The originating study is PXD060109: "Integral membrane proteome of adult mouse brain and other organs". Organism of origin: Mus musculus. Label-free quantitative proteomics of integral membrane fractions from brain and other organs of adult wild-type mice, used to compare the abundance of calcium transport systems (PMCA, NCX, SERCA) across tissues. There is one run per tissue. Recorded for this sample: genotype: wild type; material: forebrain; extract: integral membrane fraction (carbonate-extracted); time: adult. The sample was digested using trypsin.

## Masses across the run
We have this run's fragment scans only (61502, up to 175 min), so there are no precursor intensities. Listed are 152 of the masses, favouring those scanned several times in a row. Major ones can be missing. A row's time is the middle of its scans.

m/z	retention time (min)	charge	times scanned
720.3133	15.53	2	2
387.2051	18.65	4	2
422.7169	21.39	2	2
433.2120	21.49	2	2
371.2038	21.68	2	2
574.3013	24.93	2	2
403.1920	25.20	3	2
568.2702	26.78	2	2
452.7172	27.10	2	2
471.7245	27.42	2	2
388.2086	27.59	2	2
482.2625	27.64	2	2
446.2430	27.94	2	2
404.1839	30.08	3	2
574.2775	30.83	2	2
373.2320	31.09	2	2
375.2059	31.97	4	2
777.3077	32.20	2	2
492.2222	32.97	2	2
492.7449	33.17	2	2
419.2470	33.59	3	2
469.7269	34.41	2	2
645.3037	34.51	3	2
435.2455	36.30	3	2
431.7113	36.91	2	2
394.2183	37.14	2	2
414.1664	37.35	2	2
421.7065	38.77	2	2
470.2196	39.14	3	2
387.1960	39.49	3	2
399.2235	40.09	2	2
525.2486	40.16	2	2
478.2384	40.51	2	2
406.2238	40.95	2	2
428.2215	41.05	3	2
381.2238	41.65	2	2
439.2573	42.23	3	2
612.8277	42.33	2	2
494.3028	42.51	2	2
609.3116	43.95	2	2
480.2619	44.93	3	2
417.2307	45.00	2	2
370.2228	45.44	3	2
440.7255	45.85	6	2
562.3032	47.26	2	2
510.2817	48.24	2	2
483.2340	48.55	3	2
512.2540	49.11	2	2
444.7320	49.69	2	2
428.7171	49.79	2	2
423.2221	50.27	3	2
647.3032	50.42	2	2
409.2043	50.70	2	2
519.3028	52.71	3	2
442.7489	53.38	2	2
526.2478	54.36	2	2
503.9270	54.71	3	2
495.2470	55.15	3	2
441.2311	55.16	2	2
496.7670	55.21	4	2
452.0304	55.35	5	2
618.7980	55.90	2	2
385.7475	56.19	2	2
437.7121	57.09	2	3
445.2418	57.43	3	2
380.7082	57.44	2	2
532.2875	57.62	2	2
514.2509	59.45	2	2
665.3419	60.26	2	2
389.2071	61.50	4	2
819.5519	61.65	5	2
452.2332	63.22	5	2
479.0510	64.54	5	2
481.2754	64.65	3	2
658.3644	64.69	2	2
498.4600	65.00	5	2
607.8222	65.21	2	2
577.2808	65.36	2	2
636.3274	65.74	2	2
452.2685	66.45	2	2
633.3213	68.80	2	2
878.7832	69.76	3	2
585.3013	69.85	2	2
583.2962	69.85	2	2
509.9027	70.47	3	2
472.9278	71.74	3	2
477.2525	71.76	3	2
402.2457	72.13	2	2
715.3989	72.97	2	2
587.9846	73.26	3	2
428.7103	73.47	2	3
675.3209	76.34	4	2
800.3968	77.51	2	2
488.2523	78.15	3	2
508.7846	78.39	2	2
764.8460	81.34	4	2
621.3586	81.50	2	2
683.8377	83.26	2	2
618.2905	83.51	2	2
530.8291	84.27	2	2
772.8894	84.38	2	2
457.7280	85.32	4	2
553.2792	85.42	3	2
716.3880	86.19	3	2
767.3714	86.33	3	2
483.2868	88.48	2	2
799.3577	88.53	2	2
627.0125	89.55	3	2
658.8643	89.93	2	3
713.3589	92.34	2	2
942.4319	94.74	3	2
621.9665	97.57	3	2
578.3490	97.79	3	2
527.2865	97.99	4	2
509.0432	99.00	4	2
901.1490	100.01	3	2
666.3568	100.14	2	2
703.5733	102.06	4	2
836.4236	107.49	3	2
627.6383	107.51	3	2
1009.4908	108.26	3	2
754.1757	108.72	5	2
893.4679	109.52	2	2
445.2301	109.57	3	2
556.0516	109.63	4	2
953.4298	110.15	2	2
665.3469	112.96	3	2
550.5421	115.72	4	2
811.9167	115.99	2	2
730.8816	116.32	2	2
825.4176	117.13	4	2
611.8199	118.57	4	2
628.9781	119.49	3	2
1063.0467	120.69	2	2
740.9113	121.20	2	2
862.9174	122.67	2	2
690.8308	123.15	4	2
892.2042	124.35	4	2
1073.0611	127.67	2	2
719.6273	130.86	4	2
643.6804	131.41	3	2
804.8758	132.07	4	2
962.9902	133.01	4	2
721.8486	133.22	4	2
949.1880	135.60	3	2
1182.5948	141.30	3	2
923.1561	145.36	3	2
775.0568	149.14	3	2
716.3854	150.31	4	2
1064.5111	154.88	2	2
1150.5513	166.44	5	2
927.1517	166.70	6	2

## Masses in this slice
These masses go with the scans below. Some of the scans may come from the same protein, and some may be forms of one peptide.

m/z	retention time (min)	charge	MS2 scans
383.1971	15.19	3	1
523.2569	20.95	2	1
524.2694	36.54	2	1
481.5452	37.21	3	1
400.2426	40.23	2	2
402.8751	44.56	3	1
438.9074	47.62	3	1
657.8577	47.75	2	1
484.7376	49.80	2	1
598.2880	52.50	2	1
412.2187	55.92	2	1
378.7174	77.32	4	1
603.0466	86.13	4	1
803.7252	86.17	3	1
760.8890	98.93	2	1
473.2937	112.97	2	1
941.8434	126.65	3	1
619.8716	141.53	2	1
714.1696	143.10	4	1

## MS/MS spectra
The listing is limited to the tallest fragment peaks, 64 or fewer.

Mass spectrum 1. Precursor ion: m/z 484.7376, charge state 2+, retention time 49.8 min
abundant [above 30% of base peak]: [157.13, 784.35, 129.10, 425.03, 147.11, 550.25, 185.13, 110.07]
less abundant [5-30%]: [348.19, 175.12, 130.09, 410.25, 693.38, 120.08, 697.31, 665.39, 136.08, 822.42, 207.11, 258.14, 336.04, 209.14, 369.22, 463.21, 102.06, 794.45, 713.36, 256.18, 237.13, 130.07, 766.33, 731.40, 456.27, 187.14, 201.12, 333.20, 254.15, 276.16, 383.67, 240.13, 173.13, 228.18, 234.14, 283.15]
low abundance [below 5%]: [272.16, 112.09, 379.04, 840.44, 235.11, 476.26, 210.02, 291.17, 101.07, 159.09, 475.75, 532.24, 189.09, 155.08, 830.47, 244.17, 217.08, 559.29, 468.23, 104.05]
Best match: ALSFSDGGSK - 99%
Peak assignments: {"y1": 147.11, "y2": 234.14, "y3": 291.17, "y4": 348.19, "y5": 463.21, "y6": 550.25, "y7": 697.31, "y8": 784.35, "b2": 185.13, "b3": 272.16, "y1-H2O": 129.10, "y1-NH3": 130.09, "y6-H2O": 532.24, "y8-H2O": 766.33, "y8-H2O++": 383.67, "b3-H2O": 254.15, "a2": 157.13, "a3": 244.17, "LS-CO internal": 173.13, "LS internal": 201.12, "SF-CO internal": 207.11, "SF internal": 235.11, "F immonium": 120.08}

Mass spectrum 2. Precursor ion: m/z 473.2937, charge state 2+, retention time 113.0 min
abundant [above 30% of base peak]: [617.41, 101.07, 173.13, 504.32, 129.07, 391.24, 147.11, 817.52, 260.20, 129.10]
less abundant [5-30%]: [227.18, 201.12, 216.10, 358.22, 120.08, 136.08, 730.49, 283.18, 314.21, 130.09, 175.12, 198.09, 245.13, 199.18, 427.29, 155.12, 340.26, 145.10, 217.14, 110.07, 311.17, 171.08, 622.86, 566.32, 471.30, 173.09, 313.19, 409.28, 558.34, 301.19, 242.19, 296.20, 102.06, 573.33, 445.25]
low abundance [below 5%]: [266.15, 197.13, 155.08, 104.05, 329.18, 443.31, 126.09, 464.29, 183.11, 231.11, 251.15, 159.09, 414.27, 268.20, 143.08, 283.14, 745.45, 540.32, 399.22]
Best match: GASLLLMLK - 99%
Peak assignments: {"y1": 147.11, "y2": 260.20, "y3": 391.24, "y4": 504.32, "y5": 617.41, "y6": 730.49, "y7": 817.52, "b2": 129.07, "b3": 216.10, "b4": 329.18, "y1-H2O": 129.10, "y1-NH3": 130.09, "y2-H2O": 242.19, "b3-H2O": 198.09, "b4-H2O": 311.17, "a2": 101.07, "a4": 301.19, "prec-H2O++": 464.29, "SL-CO internal": 173.13, "SL-H2O internal": 183.11, "LL-CO internal": 199.18, "SL internal": 201.12, "LM-CO internal": 217.14, "LL internal": 227.18, "LM internal": 245.13, "SLL-H2O internal": 296.20, "SLL internal": 314.21, "LLL internal": 340.26, "LLM internal": 358.22, "SLLL internal": 427.29, "LLLM internal": 471.30, "M immonium": 104.05}

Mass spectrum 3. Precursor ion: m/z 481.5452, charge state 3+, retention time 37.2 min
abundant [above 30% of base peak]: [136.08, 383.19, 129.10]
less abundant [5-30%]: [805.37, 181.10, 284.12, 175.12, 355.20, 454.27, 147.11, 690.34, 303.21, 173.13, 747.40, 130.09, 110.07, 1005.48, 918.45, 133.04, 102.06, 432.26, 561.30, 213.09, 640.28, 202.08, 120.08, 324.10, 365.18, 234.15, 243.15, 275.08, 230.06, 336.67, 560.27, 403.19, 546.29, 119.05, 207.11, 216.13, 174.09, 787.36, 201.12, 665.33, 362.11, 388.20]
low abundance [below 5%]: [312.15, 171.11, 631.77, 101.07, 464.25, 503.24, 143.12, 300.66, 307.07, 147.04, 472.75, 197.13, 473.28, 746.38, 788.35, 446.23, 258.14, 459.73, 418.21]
Best match: YC[+57.0215]NSLDEEEKR - 99%
Peak assignments: {"y1": 175.12, "y2": 303.21, "y3": 432.26, "y4": 561.30, "y5": 690.34, "y6": 805.37, "y6++": 403.19, "y7": 918.45, "y7++": 459.73, "y8": 1005.48, "y8++": 503.24, "y9++": 560.27, "y10++": 640.28, "b2": 324.10, "y5-H2O++": 336.67, "y6-H2O": 787.36, "y6-NH3": 788.35, "y10-NH3++": 631.77, "C[+57.0215]NS internal": 362.11, "E immonium": 102.06, "C(cam) immonium": 133.04, "Y immonium": 136.08}

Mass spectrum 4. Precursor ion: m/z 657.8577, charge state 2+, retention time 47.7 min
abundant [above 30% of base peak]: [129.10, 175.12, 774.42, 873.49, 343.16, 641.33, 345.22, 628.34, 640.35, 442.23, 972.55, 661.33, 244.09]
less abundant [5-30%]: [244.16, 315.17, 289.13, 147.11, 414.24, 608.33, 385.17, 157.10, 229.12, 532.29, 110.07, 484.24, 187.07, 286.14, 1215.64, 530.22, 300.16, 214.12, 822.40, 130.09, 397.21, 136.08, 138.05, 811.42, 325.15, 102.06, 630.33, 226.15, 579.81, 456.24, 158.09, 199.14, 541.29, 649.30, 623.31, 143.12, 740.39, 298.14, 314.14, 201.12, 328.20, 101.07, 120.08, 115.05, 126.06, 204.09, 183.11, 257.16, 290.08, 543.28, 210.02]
Best match: VGGEVVIEC[+57.0215]KPK - 99%
Peak assignments: {"y1": 147.11, "y2": 244.16, "y4": 532.29, "y5": 661.33, "y6": 774.42, "y7": 873.49, "y8": 972.55, "y10++": 579.81, "y11": 1215.64, "y11++": 608.33, "b2": 157.10, "b3": 214.12, "b4": 343.16, "b5": 442.23, "b6": 541.29, "y1-NH3": 130.09, "y2-H2O": 226.15, "b4-H2O": 325.15, "a2": 129.10, "a4": 315.17, "a5": 414.24, "GG internal": 115.05, "GE internal": 187.07, "VV internal": 199.14, "EV-CO internal": 201.12, "EV internal": 229.12, "GGE internal": 244.09, "GEV internal": 286.14, "C[+57.0215]K internal": 289.13, "EC[+57.0215] internal": 290.08, "E immonium": 102.06}

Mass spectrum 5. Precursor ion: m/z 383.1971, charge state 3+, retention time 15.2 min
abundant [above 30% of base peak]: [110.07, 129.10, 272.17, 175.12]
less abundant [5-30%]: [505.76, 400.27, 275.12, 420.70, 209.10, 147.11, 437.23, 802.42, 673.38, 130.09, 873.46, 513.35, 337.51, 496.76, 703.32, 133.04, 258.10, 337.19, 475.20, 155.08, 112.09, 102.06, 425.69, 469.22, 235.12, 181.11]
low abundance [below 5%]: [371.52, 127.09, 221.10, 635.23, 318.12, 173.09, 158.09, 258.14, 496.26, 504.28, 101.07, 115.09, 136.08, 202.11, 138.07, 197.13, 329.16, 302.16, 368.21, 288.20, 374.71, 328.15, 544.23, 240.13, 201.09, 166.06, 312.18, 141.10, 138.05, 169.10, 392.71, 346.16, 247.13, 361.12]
Best match: HHAEC[+57.0215]LKPR - 99%
Peak assignments: {"y1": 175.12, "y2": 272.17, "y3": 400.27, "y4": 513.35, "y5": 673.38, "y5++": 337.19, "y6": 802.42, "y7": 873.46, "y7++": 437.23, "y8++": 505.76, "y8+++": 337.51, "b2": 275.12, "b2++": 138.07, "b3": 346.16, "b4": 475.20, "b5": 635.23, "b5++": 318.12, "y1-NH3": 158.09, "y6-H2O++": 392.71, "b3-H2O": 328.15, "a2": 247.13, "AE-CO internal": 173.09, "HA-CO internal": 181.11, "AE internal": 201.09, "HA internal": 209.10, "AEC[+57.0215] internal": 361.12, "E immonium": 102.06, "H immonium": 110.07, "R-NH3 immonium": 112.09, "C(cam) immonium": 133.04}

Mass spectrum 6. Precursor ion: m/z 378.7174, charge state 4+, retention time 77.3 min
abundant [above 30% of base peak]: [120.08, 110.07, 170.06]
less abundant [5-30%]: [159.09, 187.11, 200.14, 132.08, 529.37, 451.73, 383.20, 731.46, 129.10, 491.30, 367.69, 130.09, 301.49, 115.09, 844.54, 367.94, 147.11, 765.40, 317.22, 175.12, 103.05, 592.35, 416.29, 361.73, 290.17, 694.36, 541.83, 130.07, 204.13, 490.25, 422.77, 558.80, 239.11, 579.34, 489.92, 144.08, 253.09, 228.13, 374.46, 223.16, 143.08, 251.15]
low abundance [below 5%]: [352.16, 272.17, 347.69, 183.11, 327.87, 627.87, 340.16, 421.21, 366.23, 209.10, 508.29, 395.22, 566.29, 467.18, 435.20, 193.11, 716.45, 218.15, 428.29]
Best match: WAATTHIFRPLAK - 99%
Peak assignments: {"y1": 147.11, "y2": 218.15, "y4": 428.29, "y6": 731.46, "y6++": 366.23, "y7": 844.54, "y7++": 422.77, "y8++": 491.30, "y8+++": 327.87, "y9++": 541.83, "y10++": 592.35, "y11++": 627.87, "y1-H2O": 129.10, "y1-NH3": 130.09, "y2-H2O": 200.14, "prec-NH3++++": 374.46, "AA-CO internal": 115.09, "AA internal": 143.08, "HI-CO internal": 223.16, "TH internal": 239.11, "HI internal": 251.15, "TTH internal": 340.16, "H immonium": 110.07, "F immonium": 120.08, "W immonium": 159.09}

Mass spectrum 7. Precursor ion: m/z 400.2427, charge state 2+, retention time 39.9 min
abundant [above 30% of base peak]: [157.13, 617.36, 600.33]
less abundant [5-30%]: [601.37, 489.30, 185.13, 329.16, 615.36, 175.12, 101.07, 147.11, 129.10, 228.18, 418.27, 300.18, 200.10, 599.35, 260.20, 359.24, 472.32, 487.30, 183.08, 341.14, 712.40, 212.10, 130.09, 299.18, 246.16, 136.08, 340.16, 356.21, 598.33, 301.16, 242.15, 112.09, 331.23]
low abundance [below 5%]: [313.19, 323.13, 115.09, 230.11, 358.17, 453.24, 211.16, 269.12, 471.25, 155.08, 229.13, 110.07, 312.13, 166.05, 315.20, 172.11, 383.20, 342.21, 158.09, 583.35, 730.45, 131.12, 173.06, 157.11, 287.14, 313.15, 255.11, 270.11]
Best match: ALQQLAR - 95%
Peak assignments: {"y1": 175.12, "y2": 246.16, "y3": 359.24, "y4": 487.30, "y5": 615.36, "b2": 185.13, "b3": 313.19, "y1-H2O": 157.11, "y1-NH3": 158.09, "y2-NH3": 229.13, "y3-NH3": 342.21, "y5-NH3": 598.33, "y6-NH3++": 356.21, "a2": 157.13, "Q immonium": 101.07, "R-NH3 immonium": 112.09}

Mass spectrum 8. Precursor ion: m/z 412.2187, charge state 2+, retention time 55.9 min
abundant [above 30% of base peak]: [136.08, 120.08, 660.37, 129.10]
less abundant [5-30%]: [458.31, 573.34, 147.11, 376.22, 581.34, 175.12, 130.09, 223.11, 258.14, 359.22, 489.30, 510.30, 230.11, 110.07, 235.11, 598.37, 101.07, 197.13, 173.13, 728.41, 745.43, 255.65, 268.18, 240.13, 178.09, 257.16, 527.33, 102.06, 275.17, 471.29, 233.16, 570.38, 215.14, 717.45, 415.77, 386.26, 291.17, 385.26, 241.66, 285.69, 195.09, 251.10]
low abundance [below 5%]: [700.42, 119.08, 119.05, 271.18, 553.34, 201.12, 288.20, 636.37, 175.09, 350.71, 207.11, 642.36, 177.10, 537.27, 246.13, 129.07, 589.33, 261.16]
Best match: YSDGLLR - 98%
Peak assignments: {"y1": 175.12, "y2": 288.20, "y4": 458.31, "y5": 573.34, "y6": 660.37, "b2": 251.10, "y2-NH3": 271.18, "y6-H2O": 642.36, "a2": 223.11, "Y immonium": 136.08}
Likely also present: KRLEAFLTQK/3 at m/z 411.91, with y1 147.11, y2 275.17, y3 376.22, y4 489.30, b4 527.33, b5 598.37, y5 636.37, b6 745.43

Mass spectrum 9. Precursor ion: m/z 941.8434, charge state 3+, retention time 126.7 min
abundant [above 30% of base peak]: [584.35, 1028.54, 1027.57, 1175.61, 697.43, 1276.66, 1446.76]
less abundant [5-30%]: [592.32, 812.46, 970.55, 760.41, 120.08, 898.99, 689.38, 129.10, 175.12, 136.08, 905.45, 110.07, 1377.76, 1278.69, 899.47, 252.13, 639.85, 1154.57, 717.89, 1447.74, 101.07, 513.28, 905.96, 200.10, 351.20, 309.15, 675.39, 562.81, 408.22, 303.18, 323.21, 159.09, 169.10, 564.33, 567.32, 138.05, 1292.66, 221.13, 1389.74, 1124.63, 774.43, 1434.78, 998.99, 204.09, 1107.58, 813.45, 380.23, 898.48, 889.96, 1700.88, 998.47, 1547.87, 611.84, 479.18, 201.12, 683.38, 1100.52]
Best match: AQAALHPAPLGPPGVGLTFSEDIPALQR - 99%
Peak assignments: {"y1": 175.12, "y2": 303.18, "y5": 584.35, "y6": 697.43, "y7": 812.46, "y9": 1028.54, "y10": 1175.61, "y11": 1276.66, "y12": 1389.74, "y13": 1446.76, "y17++": 898.99, "b2": 200.10, "b6": 592.32, "b7": 689.38, "b8": 760.41, "b10": 970.55, "b11": 1027.57, "b12": 1124.63, "b12++": 562.81, "b14": 1278.69, "b14++": 639.85, "b15": 1377.76, "b16": 1434.78, "b16++": 717.89, "b17": 1547.87, "b17++": 774.43, "y5-NH3": 567.32, "y17-H2O++": 889.96, "b12-NH3": 1107.58, "a6": 564.33, "PA internal": 169.10, "GPP internal": 252.13, "GPPG internal": 309.15, "PPGV internal": 351.20, "PPGVG internal": 408.22, "FSED internal": 479.18, "Q immonium": 101.07, "H immonium": 110.07, "F immonium": 120.08}

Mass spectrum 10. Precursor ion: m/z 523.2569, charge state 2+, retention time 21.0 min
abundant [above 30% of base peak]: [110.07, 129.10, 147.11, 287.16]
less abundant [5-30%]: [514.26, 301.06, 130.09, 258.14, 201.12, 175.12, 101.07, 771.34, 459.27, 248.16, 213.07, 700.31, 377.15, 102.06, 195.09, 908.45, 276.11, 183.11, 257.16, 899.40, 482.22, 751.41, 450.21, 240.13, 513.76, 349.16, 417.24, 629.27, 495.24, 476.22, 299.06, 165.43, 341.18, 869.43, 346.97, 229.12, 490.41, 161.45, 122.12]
Best match: HGGDYVAAQK - 99%
Peak assignments: {"y1": 147.11, "y9": 908.45, "b2": 195.09, "b6": 629.27, "b7": 700.31, "b8": 771.34, "b9": 899.40, "b9++": 450.21, "y1-H2O": 129.10, "y1-NH3": 130.09, "y2-H2O": 257.16, "y2-NH3": 258.14, "prec-H2O++": 514.26, "Q immonium": 101.07, "H immonium": 110.07}

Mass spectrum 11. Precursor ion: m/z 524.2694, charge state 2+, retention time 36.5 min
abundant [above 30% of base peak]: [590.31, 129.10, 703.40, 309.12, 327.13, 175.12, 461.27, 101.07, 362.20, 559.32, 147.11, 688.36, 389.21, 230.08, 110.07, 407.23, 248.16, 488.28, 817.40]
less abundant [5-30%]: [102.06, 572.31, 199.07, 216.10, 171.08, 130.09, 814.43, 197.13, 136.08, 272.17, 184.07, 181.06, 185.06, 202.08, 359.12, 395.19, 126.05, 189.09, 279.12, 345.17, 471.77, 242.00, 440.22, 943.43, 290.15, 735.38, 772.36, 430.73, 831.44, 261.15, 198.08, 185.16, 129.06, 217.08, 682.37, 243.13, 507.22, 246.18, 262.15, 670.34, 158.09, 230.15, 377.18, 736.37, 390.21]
Best match: ESQLEVNTK - 99%
Peak assignments: {"y1": 147.11, "y2": 248.16, "y3": 362.20, "y4": 461.27, "y5": 590.31, "y6": 703.40, "b2": 217.08, "y1-H2O": 129.10, "y1-NH3": 130.09, "y2-H2O": 230.15, "y3-NH3": 345.17, "y5-H2O": 572.31, "y7-NH3": 814.43, "y7-H2O++": 407.23, "b2-H2O": 199.07, "b3-H2O": 327.13, "b4-H2O": 440.22, "a1": 102.06, "a2": 189.09, "SQ internal": 216.10, "Q immonium": 101.07}
Likely also present: NDEEAVVDR/2 at m/z 523.74, with y1 175.12, b2 230.08, y2 290.15, b3 359.12, y3 389.21, y4 488.28, y5 559.32, y6 688.36, y7 817.40

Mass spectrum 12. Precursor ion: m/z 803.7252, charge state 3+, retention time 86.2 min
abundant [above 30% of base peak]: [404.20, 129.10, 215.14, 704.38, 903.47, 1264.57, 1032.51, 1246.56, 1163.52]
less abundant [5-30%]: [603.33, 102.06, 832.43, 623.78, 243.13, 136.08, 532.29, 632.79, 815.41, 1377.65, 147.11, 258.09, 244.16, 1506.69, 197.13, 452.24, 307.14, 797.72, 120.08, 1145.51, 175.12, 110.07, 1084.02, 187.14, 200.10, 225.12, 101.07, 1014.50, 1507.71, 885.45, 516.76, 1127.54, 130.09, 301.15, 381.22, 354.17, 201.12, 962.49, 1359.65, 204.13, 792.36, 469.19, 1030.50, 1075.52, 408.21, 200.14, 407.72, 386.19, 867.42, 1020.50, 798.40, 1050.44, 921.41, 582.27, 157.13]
Best match: ELEDLREYDTLEAQTAKPC[+57.0215]K - 99%
Peak assignments: {"y1": 147.11, "y2": 307.14, "y3": 404.20, "y4": 532.29, "y5": 603.33, "y6": 704.38, "y7": 832.43, "y8": 903.47, "y8++": 452.24, "y9": 1032.51, "y9++": 516.76, "y18++": 1084.02, "b2": 243.13, "b9": 1163.52, "b9++": 582.27, "b10": 1264.57, "b10++": 632.79, "b11": 1377.65, "b12": 1506.69, "y1-H2O": 129.10, "y1-NH3": 130.09, "y3-H2O": 386.19, "y7-NH3": 815.41, "y7-H2O++": 407.72, "y7-NH3++": 408.21, "y8-H2O": 885.45, "y9-H2O": 1014.50, "y13-NH3": 1507.71, "b2-H2O": 225.12, "b4-H2O": 469.19, "b7-H2O": 867.42, "b9-H2O": 1145.51, "b10-H2O": 1246.56, "b10-H2O++": 623.78, "b11-H2O": 1359.65, "a1": 102.06, "a2": 215.14, "prec-H2O+++": 797.72, "AQ internal": 200.10, "AK internal": 200.14, "PC[+57.0215] internal": 258.09, "AQT internal": 301.15, "Q immonium": 101.07, "Y immonium": 136.08}

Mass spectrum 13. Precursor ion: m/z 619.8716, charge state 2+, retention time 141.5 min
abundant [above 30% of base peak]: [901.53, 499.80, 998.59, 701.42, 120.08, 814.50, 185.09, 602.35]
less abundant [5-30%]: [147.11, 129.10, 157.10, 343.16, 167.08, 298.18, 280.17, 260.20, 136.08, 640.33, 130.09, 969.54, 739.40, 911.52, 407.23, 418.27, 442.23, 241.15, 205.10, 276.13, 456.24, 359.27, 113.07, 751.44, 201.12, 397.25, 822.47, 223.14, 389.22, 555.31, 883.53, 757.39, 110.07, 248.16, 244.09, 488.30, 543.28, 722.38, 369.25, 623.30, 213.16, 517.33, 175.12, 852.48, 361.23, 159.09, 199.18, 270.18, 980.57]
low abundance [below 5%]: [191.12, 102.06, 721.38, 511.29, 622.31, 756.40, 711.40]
Best match: [+27.9949]-VLPSIVNEVLK - 85%
Peak assignments: {"y1": 147.11, "y2": 260.20, "y3": 359.27, "y4": 488.30, "y5": 602.35, "y6": 701.42, "y7": 814.50, "y8": 901.53, "y9": 998.59, "y9++": 499.80, "b2": 241.15, "b7": 751.44, "y1-H2O": 129.10, "y1-NH3": 130.09, "y8-H2O": 883.53, "y9-H2O": 980.57, "b2-H2O": 223.14, "b4-H2O": 407.23, "a2": 213.16, "PS-CO internal": 157.10, "PS-H2O internal": 167.08, "PS internal": 185.09, "SI internal": 201.12, "NE internal": 244.09, "LPS-H2O internal": 280.17, "LPS internal": 298.18, "VNE internal": 343.16, "VNEV internal": 442.23, "IVNE internal": 456.24, "PSIVN internal": 511.29, "PSIVNE internal": 640.33, "E immonium": 102.06}

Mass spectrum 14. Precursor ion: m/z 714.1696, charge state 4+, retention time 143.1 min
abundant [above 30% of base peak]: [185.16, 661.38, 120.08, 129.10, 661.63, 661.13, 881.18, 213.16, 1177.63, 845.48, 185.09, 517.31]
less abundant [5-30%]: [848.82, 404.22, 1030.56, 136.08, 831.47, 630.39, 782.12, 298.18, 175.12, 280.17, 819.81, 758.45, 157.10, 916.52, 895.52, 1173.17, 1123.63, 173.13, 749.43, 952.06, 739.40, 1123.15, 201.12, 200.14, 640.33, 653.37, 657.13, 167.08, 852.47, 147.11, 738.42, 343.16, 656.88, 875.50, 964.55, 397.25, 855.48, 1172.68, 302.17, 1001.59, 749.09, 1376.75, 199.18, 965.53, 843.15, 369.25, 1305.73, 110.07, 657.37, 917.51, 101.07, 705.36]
Best match: VLPSIVNEVLKSVVAKFNASQLITQR - 99%
Peak assignments: {"y1": 175.12, "y3": 404.22, "y4": 517.31, "y5": 630.39, "y6": 758.45, "y7": 845.48, "y8": 916.52, "y9": 1030.56, "y10": 1177.63, "y11": 1305.73, "y11++": 653.37, "y12": 1376.75, "y13++": 738.42, "y15++": 831.47, "y16++": 895.52, "y17++": 952.06, "y18++": 1001.59, "y20++": 1123.15, "y20+++": 749.09, "y21++": 1172.68, "y21+++": 782.12, "y22+++": 819.81, "y23+++": 848.82, "y24+++": 881.18, "y24++++": 661.13, "b2": 213.16, "b4": 397.25, "b8": 852.47, "a2": 185.16, "a4": 369.25, "PS-CO internal": 157.10, "PS-H2O internal": 167.08, "SI-CO internal": 173.13, "PS internal": 185.09, "AK internal": 200.14, "SI internal": 201.12, "LPS-H2O internal": 280.17, "LPS internal": 298.18, "VNE internal": 343.16, "PSIVNE internal": 640.33, "Q immonium": 101.07, "F immonium": 120.08, "y24++++ iso1": 661.38, "y24++++ iso2": 661.63, "y20+++ iso1": 749.43}

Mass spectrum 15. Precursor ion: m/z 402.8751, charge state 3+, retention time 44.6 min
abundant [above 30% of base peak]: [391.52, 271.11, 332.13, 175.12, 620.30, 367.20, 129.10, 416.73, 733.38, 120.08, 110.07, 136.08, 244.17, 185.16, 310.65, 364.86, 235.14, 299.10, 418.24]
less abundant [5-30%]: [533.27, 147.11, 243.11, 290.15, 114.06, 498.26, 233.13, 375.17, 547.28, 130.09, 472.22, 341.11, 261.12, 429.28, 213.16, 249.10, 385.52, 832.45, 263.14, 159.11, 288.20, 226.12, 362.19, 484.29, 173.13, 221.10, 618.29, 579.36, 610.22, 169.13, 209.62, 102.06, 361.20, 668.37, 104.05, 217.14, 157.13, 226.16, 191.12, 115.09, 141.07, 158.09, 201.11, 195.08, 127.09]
Best match: NPYVLSDKDR - 99%
Peak assignments: {"y1": 175.12, "y2": 290.15, "y3": 418.24, "y3++": 209.62, "y4": 533.27, "y5": 620.30, "y5++": 310.65, "y6": 733.38, "y6++": 367.20, "y7": 832.45, "y7++": 416.73, "y8++": 498.26, "y9+++": 364.86, "y1-NH3": 158.09, "y3-NH3++": 201.11, "b2-NH3": 195.08, "Y immonium": 136.08}

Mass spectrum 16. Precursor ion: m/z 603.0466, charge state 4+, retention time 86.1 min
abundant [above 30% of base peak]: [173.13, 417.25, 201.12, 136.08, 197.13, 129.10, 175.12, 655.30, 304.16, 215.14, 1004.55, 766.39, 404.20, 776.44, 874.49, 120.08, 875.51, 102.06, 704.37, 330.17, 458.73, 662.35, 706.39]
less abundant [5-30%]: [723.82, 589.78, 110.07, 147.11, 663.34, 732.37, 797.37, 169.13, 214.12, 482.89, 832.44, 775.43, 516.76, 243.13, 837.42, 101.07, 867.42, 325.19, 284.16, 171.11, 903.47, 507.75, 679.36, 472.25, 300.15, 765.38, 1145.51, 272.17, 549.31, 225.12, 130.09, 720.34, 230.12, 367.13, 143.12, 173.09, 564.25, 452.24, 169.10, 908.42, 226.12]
Same neutral mass as scan 12, at another charge and at about the same time. The peaks in common include scan 12's b2, y1, y3, y6, y7, y8, y8++ and y9++.
Best match: ELEDLREYDTLEAQTAKPC[+57.0215]K - 90%
Peak assignments: {"y1": 147.11, "y3": 404.20, "y6": 704.37, "y7": 832.44, "y8": 903.47, "y8++": 452.24, "y9++": 516.76, "b2": 243.13, "y1-H2O": 129.10, "y1-NH3": 130.09, "y9-H2O++": 507.75, "b2-H2O": 225.12, "b7-H2O": 867.42, "b9-H2O": 1145.51, "a1": 102.06, "a2": 215.14, "DTL internal": 330.17, "Q immonium": 101.07, "Y immonium": 136.08}

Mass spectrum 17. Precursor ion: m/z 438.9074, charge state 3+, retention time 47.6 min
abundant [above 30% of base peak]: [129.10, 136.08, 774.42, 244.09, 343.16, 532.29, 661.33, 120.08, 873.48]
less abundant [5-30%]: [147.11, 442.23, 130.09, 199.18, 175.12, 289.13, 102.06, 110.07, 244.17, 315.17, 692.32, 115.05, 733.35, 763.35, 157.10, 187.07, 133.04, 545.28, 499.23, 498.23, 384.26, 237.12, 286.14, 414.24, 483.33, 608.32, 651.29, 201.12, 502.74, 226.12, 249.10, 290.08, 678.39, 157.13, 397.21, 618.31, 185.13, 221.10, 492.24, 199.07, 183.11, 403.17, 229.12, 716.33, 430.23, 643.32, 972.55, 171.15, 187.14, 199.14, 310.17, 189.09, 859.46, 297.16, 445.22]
The same neutral mass as scan 4, in a different charge state and at about the same time. Shared peaks include that scan's y1, y2, y4, y5, y6, y7, y8 and y11++.
Best match: VGGEVVIEC[+57.0215]KPK - 99%
Peak assignments: {"y1": 147.11, "y2": 244.17, "y4": 532.29, "y5": 661.33, "y6": 774.42, "y7": 873.48, "y8": 972.55, "y11++": 608.32, "b2": 157.10, "b4": 343.16, "b5": 442.23, "y1-NH3": 130.09, "y5-H2O": 643.32, "a2": 129.10, "a4": 315.17, "a5": 414.24, "GGE internal": 244.09, "GEV internal": 286.14, "IEC[+57.0215] internal": 403.17, "E immonium": 102.06, "C(cam) immonium": 133.04}

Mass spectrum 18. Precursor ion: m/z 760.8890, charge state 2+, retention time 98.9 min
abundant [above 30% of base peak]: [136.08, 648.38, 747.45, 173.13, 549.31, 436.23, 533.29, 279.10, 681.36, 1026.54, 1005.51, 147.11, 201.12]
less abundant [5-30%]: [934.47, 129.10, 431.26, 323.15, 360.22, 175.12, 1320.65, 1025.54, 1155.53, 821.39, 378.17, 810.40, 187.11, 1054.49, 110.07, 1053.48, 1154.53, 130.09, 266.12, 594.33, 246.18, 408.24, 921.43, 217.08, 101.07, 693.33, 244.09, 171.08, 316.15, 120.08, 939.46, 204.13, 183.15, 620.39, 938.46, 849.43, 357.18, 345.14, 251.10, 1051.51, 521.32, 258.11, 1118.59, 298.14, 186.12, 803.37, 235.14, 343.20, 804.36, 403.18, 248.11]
Best match: TVSDLALQNAFGER - 95%
Peak assignments: {"y1": 175.12, "y6": 693.33, "y7": 821.39, "y8": 934.47, "y9": 1005.51, "y10": 1118.59, "y12": 1320.65, "b2": 201.12, "b4": 403.18, "y7-NH3": 804.36, "a2": 173.13, "SDL-H2O internal": 298.14, "SDL internal": 316.15, "Q immonium": 101.07, "F immonium": 120.08}
Likely also present: GAHGIIVVYDVTDQESYANVK/3 at m/z 760.05, with y1 147.11, y2 246.18, b3 266.12, b4 323.15, y3 360.22, y4 431.26, b5 436.23, b6 549.31, y5 594.33, b7 648.38, y6 681.36, b8 747.45, y7 810.40, y8 938.46, b10 1025.54, y9 1053.48, y10 1154.53

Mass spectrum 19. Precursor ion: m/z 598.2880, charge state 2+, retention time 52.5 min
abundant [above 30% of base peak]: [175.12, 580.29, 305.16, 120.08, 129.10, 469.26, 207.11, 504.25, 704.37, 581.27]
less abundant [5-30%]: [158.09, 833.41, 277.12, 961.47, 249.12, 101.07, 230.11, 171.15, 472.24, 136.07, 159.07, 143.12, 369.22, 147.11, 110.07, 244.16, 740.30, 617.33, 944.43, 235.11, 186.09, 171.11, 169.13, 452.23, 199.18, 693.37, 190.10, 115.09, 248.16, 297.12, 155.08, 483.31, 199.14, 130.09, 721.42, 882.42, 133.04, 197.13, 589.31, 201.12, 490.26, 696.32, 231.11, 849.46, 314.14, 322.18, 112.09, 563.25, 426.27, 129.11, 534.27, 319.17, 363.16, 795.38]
Best match: SFQESLGQGSR - 99%
Peak assignments: {"y1": 175.12, "y3": 319.17, "y5": 504.25, "y6": 617.33, "y7": 704.37, "y8": 833.41, "y9": 961.47, "b2": 235.11, "b3": 363.16, "y1-NH3": 158.09, "y9-NH3": 944.43, "y9-H2O++": 472.24, "a2": 207.11, "Q immonium": 101.07, "R-NH3 immonium": 112.09, "F immonium": 120.08, "R immonium": 129.11}

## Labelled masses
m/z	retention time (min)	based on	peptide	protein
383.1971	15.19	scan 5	HHAEC[+57.0215]LKPR	Prickle2
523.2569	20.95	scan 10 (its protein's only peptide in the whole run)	HGGDYVAAQK	Oscp1 (rests on one peptide)
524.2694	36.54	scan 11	ESQLEVNTK	Lzts1
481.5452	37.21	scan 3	YC[+57.0215]NSLDEEEKR	Prickle2
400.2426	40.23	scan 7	ALQQLAR	Lzts1
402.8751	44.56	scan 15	NPYVLSDKDR	Lnpep
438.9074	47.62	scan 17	VGGEVVIEC[+57.0215]KPK	Cntn4
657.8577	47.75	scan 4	VGGEVVIEC[+57.0215]KPK	Cntn4
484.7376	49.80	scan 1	ALSFSDGGSK	Lzts1
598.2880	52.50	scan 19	SFQESLGQGSR	Prickle2
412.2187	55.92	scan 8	YSDGLLR	Lzts1
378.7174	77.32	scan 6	WAATTHIFRPLAK	Cers1
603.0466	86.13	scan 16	ELEDLREYDTLEAQTAKPC[+57.0215]K	Cers1
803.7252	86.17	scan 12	ELEDLREYDTLEAQTAKPC[+57.0215]K	Cers1
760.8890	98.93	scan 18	TVSDLALQNAFGER	Prickle2
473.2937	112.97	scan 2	GASLLLMLK	Lnpep
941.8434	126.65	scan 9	AQAALHPAPLGPPGVGLTFSEDIPALQR	Lzts1
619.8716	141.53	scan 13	[+27.9949]-VLPSIVNEVLK	Phb2
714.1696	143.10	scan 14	VLPSIVNEVLKSVVAKFNASQLITQR	Phb2

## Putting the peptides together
- Scans 1, 7, 8, 9 and 11: 5 peptides of Leucine zipper putative tumor suppressor 1 (Lzts1, P60853). These scans cover residues 37-43, 229-238, 398-406, 478-505 and 566-572 of its 599 residues.
- Scans 2 and 15: 2 peptides of Leucyl-cystinyl aminopeptidase (Lnpep, Q8C129). These scans cover residues 552-560 and 719-728 of its 1025 residues.
- Scans 3, 5, 18 and 19: 4 peptides of Prickle-like protein 2 (Prickle2, Q80Y24). These scans cover residues 89-99, 186-194, 732-742 and 752-765 of its 845 residues.
- Scans 6, 12 and 16: 2 peptides of Ceramide synthase 1 (Cers1, P27545). These scans cover residues 75-87 and 316-335 of its 350 residues.
- Scans 13 and 14: 2 peptides of Prohibitin-2 (Phb2, O35129). These scans cover residues 132-157 of its 299 residues.